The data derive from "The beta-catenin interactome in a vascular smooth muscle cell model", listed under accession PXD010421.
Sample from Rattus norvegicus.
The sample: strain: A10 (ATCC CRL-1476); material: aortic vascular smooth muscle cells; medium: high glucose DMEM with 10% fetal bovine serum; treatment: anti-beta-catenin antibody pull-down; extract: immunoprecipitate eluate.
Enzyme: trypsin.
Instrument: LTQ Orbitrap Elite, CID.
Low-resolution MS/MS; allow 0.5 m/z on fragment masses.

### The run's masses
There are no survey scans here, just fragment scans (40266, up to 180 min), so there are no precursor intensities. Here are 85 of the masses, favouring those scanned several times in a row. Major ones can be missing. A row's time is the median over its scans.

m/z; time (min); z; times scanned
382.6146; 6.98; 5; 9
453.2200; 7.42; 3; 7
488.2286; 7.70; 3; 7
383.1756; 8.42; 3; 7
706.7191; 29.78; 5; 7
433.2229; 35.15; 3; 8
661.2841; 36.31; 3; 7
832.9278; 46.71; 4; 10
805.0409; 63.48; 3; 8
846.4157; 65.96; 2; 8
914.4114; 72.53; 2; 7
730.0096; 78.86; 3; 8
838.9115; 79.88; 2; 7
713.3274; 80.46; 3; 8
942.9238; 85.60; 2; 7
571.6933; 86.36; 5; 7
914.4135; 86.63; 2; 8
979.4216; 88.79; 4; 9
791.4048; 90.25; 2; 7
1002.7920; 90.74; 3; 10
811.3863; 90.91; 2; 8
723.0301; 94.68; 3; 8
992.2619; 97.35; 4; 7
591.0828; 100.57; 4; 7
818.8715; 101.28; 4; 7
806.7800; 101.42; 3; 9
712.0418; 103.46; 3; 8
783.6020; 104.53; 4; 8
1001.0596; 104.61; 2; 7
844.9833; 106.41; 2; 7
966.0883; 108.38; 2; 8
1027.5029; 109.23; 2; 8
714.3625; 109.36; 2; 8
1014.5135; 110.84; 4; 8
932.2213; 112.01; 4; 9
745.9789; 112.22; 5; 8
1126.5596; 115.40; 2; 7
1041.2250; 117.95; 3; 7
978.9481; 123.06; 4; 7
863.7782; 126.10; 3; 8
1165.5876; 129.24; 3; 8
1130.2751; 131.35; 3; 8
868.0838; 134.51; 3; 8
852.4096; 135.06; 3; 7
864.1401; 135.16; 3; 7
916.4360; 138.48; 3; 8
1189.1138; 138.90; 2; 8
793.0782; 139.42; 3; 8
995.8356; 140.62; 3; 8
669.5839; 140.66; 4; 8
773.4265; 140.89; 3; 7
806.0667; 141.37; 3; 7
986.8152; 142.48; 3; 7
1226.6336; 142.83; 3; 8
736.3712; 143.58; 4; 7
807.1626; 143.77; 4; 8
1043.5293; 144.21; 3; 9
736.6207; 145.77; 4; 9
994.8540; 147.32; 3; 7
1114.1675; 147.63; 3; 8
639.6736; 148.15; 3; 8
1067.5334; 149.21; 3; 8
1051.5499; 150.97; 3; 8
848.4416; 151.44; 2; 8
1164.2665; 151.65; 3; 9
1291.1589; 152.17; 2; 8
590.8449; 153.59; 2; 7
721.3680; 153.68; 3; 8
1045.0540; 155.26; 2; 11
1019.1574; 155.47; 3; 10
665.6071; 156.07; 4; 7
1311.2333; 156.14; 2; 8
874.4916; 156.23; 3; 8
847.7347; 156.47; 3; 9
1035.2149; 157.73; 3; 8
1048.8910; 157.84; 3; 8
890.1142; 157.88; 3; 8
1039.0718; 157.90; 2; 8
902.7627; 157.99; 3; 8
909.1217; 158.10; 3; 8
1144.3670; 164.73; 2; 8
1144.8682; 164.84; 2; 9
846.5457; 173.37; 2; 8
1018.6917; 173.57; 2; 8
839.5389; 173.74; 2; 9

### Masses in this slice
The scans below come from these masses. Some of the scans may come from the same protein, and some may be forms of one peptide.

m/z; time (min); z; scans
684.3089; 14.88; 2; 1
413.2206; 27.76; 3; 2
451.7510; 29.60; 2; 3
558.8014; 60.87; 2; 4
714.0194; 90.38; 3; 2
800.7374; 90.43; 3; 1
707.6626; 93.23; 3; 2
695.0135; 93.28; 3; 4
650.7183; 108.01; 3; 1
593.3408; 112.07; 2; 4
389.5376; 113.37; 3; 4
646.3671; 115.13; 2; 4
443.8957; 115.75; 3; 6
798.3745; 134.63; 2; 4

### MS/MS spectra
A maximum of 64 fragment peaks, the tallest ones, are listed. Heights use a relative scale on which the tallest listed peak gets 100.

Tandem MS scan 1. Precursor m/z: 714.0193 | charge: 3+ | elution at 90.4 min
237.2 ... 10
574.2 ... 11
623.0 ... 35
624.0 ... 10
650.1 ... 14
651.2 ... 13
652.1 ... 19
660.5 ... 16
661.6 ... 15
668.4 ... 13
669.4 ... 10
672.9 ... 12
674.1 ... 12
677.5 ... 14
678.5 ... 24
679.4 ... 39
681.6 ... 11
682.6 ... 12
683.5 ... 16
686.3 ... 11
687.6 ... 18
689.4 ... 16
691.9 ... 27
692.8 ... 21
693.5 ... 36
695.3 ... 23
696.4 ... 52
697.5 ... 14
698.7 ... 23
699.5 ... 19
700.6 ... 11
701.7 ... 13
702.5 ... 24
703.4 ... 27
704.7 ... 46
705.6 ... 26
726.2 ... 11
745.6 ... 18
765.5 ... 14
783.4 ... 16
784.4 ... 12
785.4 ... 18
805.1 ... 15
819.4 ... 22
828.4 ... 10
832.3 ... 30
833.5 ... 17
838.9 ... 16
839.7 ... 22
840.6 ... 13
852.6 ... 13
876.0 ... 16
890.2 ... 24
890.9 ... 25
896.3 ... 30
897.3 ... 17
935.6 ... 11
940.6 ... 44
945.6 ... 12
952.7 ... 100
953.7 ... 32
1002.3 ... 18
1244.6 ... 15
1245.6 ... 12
What it could be:
1. HVINFD[+57.0215]LPSDIEEYVHR, moderate, 65%
Protein: RNA helicase (Ddx3x, D4ADE8), if the peptide is right
Marked peaks: 952.7 y15++; 679.4 y11++; 623.0 y10++; 832.3 y6; 896.3 b7 or y14++; 703.4 y5; 1002.3 y16++; 833.5 y6 iso1; 783.4 b6; 838.9 y13++; 1244.6 y10; 765.5 y12++; 945.6 y7; 1245.6 y10 iso1; 686.3 y5-NH3; 574.2 y4 or y9++; 237.2 b2

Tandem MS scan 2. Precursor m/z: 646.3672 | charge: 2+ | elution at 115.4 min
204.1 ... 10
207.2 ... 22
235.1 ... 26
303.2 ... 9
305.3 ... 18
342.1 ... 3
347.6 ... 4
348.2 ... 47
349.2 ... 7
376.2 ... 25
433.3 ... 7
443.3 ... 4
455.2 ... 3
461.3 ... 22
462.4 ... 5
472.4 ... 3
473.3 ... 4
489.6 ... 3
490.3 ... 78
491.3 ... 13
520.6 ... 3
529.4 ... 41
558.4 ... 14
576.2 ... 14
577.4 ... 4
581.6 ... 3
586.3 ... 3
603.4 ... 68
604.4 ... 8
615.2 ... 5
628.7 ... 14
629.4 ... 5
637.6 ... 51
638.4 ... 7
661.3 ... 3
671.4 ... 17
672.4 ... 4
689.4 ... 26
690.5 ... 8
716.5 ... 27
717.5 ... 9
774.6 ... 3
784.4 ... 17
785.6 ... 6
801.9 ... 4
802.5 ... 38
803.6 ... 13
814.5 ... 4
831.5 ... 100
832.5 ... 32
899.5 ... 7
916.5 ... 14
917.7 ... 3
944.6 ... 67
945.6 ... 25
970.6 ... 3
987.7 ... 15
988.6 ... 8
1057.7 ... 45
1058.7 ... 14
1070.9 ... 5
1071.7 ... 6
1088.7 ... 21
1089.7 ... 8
What it could be:
1. SFLLDLLNATGK, very high, 99%
Protein: RNA helicase (Ddx3x, D4ADE8)
Marked peaks: 831.5 y8; 490.3 y5; 603.4 y6; 944.6 y9; 637.6 precursor-H2O++; 348.2 b3; 1057.7 y10; 529.4 y10++; 802.5 b7; 832.5 y8 iso1; 716.5 y7; 689.4 b6; 235.1 b2; 376.2 y4; 945.6 y9 iso1; 207.2 a2; 461.3 b4; 1088.7 b10; 305.3 y3; 671.4 b6-H2O; 784.4 b7-H2O; 987.7 b9; 576.2 b5; 916.5 b8; 558.4 b5-H2O; 1058.7 y10 iso1; 803.6 b7 iso1; 491.3 y5 iso1; 204.1 y2; 717.5 y7 iso1; 604.4 y6 iso1; 988.6 b9 iso1; 1089.7 b10 iso1; 690.5 b6 iso1; 899.5 b8-NH3; 433.3 a4; 1071.7 b10-NH3; 462.4 b4 iso1; 443.3 b4-H2O; 814.5 y8-NH3; 577.4 b5 iso1; 970.6 b9-NH3; 917.7 b8 iso1; 774.6 a7; 586.3 y6-NH3

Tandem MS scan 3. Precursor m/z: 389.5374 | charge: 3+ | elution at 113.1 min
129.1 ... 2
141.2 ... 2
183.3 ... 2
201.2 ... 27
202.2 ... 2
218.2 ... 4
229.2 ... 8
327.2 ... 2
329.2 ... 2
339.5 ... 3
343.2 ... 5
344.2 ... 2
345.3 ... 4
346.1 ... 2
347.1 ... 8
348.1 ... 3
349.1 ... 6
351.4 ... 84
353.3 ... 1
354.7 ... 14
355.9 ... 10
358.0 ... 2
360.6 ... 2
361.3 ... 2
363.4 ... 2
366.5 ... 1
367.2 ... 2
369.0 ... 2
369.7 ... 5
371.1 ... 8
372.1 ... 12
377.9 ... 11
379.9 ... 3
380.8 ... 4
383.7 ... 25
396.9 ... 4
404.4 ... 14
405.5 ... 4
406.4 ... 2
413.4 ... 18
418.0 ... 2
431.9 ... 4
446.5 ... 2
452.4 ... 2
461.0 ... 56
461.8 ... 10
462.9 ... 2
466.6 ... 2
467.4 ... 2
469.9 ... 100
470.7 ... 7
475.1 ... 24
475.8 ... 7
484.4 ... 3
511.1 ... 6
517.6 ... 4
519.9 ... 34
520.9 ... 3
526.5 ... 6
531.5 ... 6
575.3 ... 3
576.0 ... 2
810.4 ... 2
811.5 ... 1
What it could be:
1. DLLDLLVEAK plus a calcium ion in place of two protons (+37.947 Da), site not determined, high, 90%
Protein: RNA helicase (Ddx3x, D4ADE8)
Marked peaks: 469.9 y8++; 461.0 y8-H2O++; 201.2 a2 or y2-NH3; 383.7 precursor-H2O+++; 475.1 b8++; 413.4 y7++; 404.4 y7-H2O++; 347.1 y6-H2O++ or y6-NH3++; 229.2 b2; 526.5 y9++; 218.2 y2; 484.4 y4; 367.2 y3-H2O

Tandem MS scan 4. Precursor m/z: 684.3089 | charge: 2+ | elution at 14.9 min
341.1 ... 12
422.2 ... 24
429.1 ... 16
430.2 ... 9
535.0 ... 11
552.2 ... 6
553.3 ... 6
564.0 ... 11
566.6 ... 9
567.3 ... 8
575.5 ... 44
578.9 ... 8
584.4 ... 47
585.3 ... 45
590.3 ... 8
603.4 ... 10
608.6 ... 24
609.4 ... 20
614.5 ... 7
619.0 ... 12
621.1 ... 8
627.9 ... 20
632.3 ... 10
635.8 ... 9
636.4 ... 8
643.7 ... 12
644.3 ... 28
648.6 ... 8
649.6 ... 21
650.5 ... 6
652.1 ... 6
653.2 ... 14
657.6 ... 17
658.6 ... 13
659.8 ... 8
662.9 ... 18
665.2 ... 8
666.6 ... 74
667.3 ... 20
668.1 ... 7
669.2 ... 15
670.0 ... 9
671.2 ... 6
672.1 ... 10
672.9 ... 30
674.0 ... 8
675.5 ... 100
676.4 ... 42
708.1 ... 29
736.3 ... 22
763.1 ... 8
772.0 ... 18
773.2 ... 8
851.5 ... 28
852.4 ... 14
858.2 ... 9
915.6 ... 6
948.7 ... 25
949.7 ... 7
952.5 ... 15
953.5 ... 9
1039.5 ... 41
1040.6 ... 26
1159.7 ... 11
What it could be:
1. LSQSTDSNLC[+57.0215]DK, very high, 99%
Protein: Armadillo repeat-containing protein 8 (Armc8, F1M943)
Marked peaks: 675.5 precursor-H2O++; 584.4 y10++; 575.5 y10-H2O++; 1039.5 y9; 851.5 y7; 1040.6 y9 iso1; 422.2 y3; 736.3 y6; 627.9 y11++; 952.5 y8; 852.4 y7 iso1; 535.0 y4; 632.3 b6; 953.5 y8 iso1

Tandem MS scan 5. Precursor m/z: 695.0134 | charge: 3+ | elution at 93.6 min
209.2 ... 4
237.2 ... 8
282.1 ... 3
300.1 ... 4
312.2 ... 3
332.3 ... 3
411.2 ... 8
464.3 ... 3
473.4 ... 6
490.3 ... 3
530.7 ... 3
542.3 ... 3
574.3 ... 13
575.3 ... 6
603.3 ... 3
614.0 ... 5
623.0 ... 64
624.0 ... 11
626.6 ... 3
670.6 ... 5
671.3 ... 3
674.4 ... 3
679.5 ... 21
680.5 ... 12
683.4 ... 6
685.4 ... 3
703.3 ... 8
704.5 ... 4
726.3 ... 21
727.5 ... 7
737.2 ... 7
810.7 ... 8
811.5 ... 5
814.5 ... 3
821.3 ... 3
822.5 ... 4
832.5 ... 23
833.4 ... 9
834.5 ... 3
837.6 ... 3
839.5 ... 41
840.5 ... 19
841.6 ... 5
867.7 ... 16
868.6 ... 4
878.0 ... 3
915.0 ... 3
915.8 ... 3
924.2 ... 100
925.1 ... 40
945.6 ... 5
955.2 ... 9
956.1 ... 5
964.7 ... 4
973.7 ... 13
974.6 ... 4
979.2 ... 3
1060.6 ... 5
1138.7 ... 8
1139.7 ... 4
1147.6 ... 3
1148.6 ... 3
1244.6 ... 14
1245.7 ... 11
What it could be:
1. HVINFDLPSDIEEYVHR, very high, 99%
Protein: RNA helicase (Ddx3x, D4ADE8)
Marked peaks: 924.2 y15++; 623.0 y10++; 839.5 b7; 832.5 y6; 726.3 b6; 679.5 y11++; 840.5 b7 iso1; 867.7 y14++; 1244.6 y10; 574.3 y4; 973.7 y16++; 1245.7 y10 iso1; 833.4 y6 iso1; 955.2 b16++; 810.7 y13++; 411.2 y3; 703.3 y5; 237.2 b2; 1138.7 b10; 727.5 b6 iso1; 473.4 y7++; 575.3 y4 iso1; 945.6 y7; 1060.6 y8; 704.5 y5 iso1; 822.5 b7-NH3; 1139.7 b10 iso1; 209.2 a2; 312.2 y2; 332.3 b3-H2O; 1147.6 y9; 685.4 y5-H2O; 464.3 b4; 814.5 y6-H2O; 626.6 b11++; 1148.6 y9 iso1

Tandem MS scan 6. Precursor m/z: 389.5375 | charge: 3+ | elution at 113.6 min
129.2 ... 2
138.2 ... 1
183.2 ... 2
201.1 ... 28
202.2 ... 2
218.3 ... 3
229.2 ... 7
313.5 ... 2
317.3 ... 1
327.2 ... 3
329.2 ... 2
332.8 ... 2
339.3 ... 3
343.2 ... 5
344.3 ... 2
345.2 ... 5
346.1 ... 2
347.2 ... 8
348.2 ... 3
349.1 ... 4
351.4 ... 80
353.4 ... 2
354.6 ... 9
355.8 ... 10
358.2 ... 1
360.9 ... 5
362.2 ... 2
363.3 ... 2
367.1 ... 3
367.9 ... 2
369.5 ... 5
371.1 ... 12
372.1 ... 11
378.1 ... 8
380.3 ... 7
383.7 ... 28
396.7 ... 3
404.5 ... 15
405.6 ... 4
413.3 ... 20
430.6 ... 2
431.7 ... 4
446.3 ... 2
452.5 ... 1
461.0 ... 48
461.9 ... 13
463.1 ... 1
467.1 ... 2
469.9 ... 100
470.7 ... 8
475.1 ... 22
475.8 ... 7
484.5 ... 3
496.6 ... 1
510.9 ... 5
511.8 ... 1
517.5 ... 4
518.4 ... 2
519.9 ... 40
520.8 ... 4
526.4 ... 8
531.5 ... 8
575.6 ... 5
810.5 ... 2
The same precursor as scan 3. Shared peaks include that scan's b2, b8++, y2, y7++, y8++ and y9++.
What it could be:
1. DLLDLLVEAK with a calcium ion in place of two protons (+37.947 Da); the site is not settled, high, 90%
Protein: RNA helicase (Ddx3x, D4ADE8)
Marked peaks: 469.9 y8++; 461.0 y8-H2O++; 383.7 precursor-H2O+++; 201.1 a2 or y2-NH3; 475.1 b8++; 413.3 y7++; 404.5 y7-H2O++; 355.8 y6++; 526.4 y9++; 229.2 b2; 510.9 b9++; 367.1 y3-H2O; 218.3 y2

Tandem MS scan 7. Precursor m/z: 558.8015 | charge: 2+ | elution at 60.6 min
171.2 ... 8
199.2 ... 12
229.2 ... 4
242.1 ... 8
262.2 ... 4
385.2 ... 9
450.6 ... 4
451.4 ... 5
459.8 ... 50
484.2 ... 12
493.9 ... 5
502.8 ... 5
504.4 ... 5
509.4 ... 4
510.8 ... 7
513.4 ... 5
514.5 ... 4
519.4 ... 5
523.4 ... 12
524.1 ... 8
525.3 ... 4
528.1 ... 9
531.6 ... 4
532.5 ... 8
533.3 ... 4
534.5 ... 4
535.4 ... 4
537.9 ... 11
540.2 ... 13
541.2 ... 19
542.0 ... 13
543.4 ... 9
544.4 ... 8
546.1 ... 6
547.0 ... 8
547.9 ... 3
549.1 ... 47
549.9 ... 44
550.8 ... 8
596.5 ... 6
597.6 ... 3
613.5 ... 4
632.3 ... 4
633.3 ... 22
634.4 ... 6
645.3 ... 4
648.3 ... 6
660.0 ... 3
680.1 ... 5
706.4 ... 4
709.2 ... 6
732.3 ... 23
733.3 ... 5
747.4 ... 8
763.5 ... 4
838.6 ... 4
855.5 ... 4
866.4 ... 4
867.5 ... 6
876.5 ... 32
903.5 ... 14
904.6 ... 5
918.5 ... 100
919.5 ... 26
What it could be:
1. VVWVEELDK, low, 50%
2. VVWVEEIDK, low, 50%
I/L variants: identical fragment masses.
Protein: RNA helicase (Ddx3x, D4ADE8)
Marked peaks (best match): 918.5 y7; 459.8 y7++; 919.5 y7 iso1; 732.3 y6; 633.3 y5; 199.2 b2; 484.2 b4; 385.2 b3; 171.2 a2; 634.4 y5 iso1; 733.3 y6 iso1; 262.2 y2; 855.5 b7

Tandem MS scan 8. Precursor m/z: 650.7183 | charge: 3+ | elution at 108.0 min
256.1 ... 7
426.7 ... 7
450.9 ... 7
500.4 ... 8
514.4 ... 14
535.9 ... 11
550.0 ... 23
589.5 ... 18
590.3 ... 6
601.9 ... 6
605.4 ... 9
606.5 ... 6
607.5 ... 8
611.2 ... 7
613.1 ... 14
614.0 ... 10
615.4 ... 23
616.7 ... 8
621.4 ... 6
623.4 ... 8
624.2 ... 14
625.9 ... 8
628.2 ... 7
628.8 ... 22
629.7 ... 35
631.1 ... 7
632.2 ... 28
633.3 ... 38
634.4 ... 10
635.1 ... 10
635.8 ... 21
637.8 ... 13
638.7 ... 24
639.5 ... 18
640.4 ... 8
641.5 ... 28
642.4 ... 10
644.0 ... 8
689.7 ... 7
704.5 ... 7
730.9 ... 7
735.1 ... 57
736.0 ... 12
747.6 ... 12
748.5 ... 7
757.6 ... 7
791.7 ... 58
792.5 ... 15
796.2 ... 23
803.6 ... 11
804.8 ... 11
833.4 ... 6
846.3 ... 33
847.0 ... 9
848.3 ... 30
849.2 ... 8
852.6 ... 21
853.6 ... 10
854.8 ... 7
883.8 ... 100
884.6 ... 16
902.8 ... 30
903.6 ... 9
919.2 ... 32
What it could be: no confident match

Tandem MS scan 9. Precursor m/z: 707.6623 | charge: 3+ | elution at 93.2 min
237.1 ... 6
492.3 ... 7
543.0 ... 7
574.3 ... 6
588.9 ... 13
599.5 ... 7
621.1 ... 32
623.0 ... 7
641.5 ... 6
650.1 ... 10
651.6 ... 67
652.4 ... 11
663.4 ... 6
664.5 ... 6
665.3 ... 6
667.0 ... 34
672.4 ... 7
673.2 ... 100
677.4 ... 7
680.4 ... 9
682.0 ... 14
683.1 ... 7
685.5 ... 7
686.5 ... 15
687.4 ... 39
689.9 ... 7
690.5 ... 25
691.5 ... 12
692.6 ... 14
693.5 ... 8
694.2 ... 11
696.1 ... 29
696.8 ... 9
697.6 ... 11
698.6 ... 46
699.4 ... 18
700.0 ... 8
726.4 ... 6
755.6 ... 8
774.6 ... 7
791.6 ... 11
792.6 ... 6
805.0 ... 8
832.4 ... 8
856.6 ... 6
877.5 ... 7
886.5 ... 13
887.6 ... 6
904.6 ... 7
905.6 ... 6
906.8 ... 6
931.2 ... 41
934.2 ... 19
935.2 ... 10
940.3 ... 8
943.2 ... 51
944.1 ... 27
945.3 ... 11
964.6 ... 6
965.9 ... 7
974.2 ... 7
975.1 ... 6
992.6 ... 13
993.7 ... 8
Compared with scan 5, the neutral mass is about 37.95 Da heavier. The peaks in common include scan 5's b2, b6, y4 and y6. Shifted by that mass, divided by the ion's charge: scan 5's y11++ to 698.6, y14++ to 886.5, y15++ to 943.2, y16++ to 992.6.
What it could be:
1. HVINFDLPSDIEEYVHR with a calcium ion in place of two protons (+37.947 Da); the site is not settled, high, 90%
Protein: RNA helicase (Ddx3x, D4ADE8)
Marked peaks: 943.2 y15++; 698.6 y11++; 934.2 y15-H2O++; 992.6 y16++; 588.9 b10++; 886.5 y14++; 832.4 y6; 774.6 b13++; 726.4 b6; 237.1 b2; 574.3 y4

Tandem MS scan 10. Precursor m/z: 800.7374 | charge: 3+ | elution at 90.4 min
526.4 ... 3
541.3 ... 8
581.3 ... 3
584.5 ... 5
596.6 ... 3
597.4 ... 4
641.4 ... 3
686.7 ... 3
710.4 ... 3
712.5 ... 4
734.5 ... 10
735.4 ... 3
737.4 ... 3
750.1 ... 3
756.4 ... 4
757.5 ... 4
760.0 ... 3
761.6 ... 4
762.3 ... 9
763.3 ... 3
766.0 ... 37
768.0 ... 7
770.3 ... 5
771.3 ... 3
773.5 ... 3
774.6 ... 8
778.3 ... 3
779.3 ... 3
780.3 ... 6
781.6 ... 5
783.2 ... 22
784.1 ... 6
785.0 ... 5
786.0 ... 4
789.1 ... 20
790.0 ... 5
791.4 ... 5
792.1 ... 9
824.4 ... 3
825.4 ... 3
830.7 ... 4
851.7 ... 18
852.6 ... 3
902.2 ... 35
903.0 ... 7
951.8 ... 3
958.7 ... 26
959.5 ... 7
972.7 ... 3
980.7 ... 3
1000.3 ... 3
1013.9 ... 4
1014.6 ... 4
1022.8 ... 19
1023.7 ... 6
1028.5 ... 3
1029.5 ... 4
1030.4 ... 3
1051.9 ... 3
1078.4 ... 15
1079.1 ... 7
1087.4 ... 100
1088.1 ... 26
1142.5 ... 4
What it could be:
1. VQEQLTSFWEENQALATHIR, very high, 99%
Protein: Laminin subunit alpha-5 (Lama5, F1MAN8)
Marked peaks: 1087.4 y18++; 902.2 y15++; 958.7 y16++; 1022.8 y17++; 851.7 y14++; 1078.4 y18-H2O++ or y18-NH3++; 734.5 y12++; 781.6 y7; 597.4 y5; 710.4 y6; 526.4 y4

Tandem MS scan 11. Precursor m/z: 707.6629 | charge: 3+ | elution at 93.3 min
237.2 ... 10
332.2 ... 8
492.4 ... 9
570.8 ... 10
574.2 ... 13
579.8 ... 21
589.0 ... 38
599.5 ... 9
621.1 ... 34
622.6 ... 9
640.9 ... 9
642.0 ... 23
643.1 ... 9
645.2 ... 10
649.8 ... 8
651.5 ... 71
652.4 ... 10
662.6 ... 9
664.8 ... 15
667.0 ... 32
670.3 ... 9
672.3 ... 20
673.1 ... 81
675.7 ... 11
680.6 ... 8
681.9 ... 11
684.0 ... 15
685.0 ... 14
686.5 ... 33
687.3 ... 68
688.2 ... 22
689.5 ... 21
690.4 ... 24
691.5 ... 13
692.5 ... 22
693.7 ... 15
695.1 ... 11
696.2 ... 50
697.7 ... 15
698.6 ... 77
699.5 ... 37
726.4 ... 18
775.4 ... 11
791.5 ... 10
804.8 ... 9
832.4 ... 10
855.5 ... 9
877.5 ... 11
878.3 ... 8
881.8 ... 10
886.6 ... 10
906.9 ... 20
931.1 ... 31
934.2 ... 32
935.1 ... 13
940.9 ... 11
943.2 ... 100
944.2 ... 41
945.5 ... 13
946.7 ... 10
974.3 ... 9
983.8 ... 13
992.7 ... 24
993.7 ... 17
What it could be: no peptide assigned

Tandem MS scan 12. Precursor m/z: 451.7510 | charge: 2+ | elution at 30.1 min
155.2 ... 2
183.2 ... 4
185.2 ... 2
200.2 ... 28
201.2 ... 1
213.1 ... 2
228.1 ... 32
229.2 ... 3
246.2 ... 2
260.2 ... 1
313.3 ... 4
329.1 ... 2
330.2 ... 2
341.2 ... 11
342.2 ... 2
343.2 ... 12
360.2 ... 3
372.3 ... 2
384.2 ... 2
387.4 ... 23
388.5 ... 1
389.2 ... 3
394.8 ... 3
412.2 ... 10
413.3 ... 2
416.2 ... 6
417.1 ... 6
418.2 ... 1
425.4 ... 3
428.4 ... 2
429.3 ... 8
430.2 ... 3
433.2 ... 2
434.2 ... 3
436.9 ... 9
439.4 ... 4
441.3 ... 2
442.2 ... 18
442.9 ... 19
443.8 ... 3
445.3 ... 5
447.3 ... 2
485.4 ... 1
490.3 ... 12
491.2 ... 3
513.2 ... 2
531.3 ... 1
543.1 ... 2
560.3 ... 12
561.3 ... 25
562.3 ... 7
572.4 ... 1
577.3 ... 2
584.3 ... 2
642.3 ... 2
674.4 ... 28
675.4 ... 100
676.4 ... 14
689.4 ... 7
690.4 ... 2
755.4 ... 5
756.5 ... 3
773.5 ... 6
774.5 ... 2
What it could be:
1. [+57.0215]-GLDISNVK, high, 85%
Protein: RNA helicase (Ddx3x, D4ADE8)
Marked peaks: 675.4 y6; 228.1 b2; 200.2 a2; 442.9 precursor-H2O++; 676.4 y6 iso1; 343.2 b3; 560.3 y5; 429.3 y4-H2O; 360.2 y3; 394.8 y7++

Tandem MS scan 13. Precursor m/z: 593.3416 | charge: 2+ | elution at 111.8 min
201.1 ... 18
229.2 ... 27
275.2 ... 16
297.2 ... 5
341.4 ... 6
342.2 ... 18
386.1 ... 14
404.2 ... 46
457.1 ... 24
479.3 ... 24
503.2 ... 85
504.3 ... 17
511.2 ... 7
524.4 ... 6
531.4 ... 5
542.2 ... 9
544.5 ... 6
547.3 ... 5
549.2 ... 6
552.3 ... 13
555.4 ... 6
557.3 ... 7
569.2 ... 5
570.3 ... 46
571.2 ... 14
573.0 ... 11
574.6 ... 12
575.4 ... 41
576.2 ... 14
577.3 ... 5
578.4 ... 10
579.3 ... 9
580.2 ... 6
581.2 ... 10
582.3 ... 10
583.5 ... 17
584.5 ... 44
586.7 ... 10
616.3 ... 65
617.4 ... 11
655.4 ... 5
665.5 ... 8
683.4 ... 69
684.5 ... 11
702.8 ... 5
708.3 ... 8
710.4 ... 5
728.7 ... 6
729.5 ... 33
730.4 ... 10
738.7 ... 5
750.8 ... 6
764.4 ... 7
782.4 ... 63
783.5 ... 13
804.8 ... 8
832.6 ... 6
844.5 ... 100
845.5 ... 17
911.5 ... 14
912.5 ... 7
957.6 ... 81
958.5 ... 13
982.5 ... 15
What it could be: unassigned

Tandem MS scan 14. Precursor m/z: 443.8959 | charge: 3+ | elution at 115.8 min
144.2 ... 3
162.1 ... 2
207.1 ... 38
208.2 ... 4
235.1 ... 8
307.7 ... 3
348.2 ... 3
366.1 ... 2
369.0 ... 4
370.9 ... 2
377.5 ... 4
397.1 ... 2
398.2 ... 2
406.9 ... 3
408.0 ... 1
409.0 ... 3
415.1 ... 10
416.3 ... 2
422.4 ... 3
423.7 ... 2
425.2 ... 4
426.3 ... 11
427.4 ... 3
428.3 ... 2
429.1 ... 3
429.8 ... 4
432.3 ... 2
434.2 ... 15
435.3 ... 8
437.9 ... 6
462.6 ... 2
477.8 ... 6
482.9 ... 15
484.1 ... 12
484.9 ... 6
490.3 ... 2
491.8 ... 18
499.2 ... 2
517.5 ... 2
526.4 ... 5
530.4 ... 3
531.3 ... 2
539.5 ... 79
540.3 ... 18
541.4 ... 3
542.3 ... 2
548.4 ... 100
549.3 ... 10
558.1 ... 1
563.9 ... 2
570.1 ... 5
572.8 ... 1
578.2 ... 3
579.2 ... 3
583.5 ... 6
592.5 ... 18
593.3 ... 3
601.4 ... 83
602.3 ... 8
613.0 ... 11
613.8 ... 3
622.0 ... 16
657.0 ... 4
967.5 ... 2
Relative to scan 2, this peptide measures about 37.95 Da heavier. Shared peaks include scan 2's b2 and b3. Shifted by that mass, divided by the ion's charge: that scan's y10++ to 548.4.
What it could be:
1. SFLLDLLNATGK with a calcium ion in place of two protons (+37.947 Da) (unlocalised), high, 90%
Protein: RNA helicase (Ddx3x, D4ADE8)
Marked peaks: 548.4 y10++; 539.5 y10-H2O++; 207.1 a2; 491.8 y9++; 592.5 b11++; 622.0 y11++; 482.9 y9-H2O++; 426.3 y8-H2O++; 613.0 y11-H2O++; 235.1 b2; 477.8 b8++; 348.2 b3; 563.9 b10++

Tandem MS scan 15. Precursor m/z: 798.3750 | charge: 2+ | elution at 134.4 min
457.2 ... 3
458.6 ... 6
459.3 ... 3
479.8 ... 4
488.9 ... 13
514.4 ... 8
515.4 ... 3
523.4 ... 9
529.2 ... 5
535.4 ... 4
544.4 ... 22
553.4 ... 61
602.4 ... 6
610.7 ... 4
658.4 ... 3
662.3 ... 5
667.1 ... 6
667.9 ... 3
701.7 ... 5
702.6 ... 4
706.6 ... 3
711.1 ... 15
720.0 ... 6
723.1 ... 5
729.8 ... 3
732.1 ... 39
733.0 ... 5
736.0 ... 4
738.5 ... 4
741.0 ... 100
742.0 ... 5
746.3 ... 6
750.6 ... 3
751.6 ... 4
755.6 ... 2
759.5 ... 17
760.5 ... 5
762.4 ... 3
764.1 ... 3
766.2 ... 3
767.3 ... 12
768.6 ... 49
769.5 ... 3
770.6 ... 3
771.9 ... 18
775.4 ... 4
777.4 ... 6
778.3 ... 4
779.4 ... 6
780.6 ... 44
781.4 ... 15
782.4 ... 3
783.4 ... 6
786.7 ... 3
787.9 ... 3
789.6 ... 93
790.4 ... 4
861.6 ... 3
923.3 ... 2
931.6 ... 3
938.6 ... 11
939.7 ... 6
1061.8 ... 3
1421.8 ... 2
What it could be:
1. DFLDEYIFLAVGR with a calcium ion in place of two protons (+37.947 Da); the site is not settled, high, 90%
Protein: RNA helicase (Ddx3x, D4ADE8)
Marked peaks: 741.0 y12++; 789.6 precursor-H2O++; 732.1 y12-H2O++; 938.6 y8; 939.7 y8 iso1; 529.2 b4; 662.3 y6; 775.4 y7; 1421.8 b12

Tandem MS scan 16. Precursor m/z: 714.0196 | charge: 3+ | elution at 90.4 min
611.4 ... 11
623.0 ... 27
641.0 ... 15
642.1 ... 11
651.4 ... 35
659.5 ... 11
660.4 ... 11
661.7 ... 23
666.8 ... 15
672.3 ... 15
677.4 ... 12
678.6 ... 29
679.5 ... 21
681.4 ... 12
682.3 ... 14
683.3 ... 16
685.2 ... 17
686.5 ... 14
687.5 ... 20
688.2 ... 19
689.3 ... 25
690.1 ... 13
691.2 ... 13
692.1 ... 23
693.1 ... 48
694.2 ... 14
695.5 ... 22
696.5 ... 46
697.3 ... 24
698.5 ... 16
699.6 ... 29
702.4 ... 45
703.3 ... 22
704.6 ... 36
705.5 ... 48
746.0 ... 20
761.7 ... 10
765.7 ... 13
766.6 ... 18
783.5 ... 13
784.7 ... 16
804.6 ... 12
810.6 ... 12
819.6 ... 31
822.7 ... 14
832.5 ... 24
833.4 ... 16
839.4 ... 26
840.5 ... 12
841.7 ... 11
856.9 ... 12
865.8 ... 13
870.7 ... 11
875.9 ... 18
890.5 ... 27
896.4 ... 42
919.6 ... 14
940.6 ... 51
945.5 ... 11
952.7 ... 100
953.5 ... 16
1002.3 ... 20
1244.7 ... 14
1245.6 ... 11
What it could be:
1. HVINFD[+57.0215]LPSDIEEYVHR, low, 50%
2. [+57.0215]-HVINFDLPSDIEEYVHR, very low, 30%
3. H[+57.0215]VINFDLPSDIEEYVHR, very low, 10%
The fragments leave the site open.
Protein: RNA helicase (Ddx3x, D4ADE8)
Marked peaks (best match): 952.7 y15++; 896.4 b7 or y14++; 623.0 y10++; 832.5 y6; 1002.3 y16++; 833.4 y6 iso1; 1244.7 y10; 783.5 b6; 765.7 y12++; 611.4 b5; 1245.6 y10 iso1; 945.5 y7

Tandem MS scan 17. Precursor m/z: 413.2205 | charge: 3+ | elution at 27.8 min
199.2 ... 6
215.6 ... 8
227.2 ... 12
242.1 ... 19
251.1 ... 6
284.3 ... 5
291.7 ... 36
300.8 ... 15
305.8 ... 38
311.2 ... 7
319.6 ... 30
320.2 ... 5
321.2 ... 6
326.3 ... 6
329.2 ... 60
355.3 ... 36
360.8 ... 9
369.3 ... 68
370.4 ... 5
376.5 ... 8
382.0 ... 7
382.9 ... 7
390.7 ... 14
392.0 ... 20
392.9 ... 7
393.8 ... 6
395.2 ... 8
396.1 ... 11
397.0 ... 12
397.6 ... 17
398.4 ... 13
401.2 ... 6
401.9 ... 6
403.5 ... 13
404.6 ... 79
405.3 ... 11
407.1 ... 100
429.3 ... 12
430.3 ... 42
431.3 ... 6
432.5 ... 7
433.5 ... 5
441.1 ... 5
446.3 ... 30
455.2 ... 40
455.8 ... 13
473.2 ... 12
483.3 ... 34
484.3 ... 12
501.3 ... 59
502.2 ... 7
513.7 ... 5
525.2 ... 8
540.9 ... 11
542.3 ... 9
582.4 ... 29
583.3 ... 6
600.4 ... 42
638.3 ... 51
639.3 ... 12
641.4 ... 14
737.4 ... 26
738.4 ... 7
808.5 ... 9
What it could be:
1. GC[+57.0215]H[+57.0215]LLVATPGR, very low, 35%
2. [+57.0215]-GC[+57.0215]HLLVATPGR, very low, 20%
The fragments leave the site open.
Protein: RNA helicase (Ddx3x, D4ADE8), if the peptide is right
Marked peaks (best match): 404.6 b7++; 369.3 b6++; 329.2 y3; 501.3 y5; 638.3 b5; 430.3 y4; 600.4 y6; 455.2 b8++; 446.3 b8-H2O++; 319.6 b5++; 737.4 b6; 242.1 y5-H2O++; 300.8 y6++; 639.3 b5 iso1; 808.5 b7 or y8-H2O; 215.6 y4++; 525.2 b4; 738.4 b6 iso1; 502.2 y5 iso1; 251.1 y5++; 431.3 y4 iso1

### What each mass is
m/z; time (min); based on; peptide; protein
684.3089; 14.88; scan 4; LSQSTDSNLC[+57.0215]DK; Armc8
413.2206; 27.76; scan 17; GC[+57.0215]H[+57.0215]LLVATPGR (only a guess); Ddx3x, if the peptide is right
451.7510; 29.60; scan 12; [+57.0215]-GLDISNVK; Ddx3x
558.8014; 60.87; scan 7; VVWVEELDK (I or L uncertain); Ddx3x
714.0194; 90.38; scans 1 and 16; HVINFD[+57.0215]LPSDIEEYVHR (uncertain); Ddx3x, if the peptide is right
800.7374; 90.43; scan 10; VQEQLTSFWEENQALATHIR; Lama5
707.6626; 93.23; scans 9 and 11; HVINFDLPSDIEEYVHR with a calcium ion in place of two protons (+37.947 Da); the site is not settled; Ddx3x
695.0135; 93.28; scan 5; HVINFDLPSDIEEYVHR; Ddx3x
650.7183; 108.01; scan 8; unknown; -
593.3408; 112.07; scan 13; unknown; -
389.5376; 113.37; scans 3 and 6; DLLDLLVEAK with a calcium ion in place of two protons (+37.947 Da); the site is not settled; Ddx3x
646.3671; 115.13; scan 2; SFLLDLLNATGK; Ddx3x
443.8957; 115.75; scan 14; SFLLDLLNATGK with a calcium ion in place of two protons (+37.947 Da); the site is not settled; Ddx3x
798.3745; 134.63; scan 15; DFLDEYIFLAVGR + a calcium ion in place of two protons (+37.947 Da) (site open); Ddx3x

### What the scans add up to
- Scans 2, 3, 5, 6, 7, 9, 12, 14, 15 and 16: 6 peptides of RNA helicase (Ddx3x, D4ADE8). These scans cover residues 395-407, 419-427, 429-440, 504-528 and 555-564 of its 662 residues. Scans 1 and 17 may belong here too.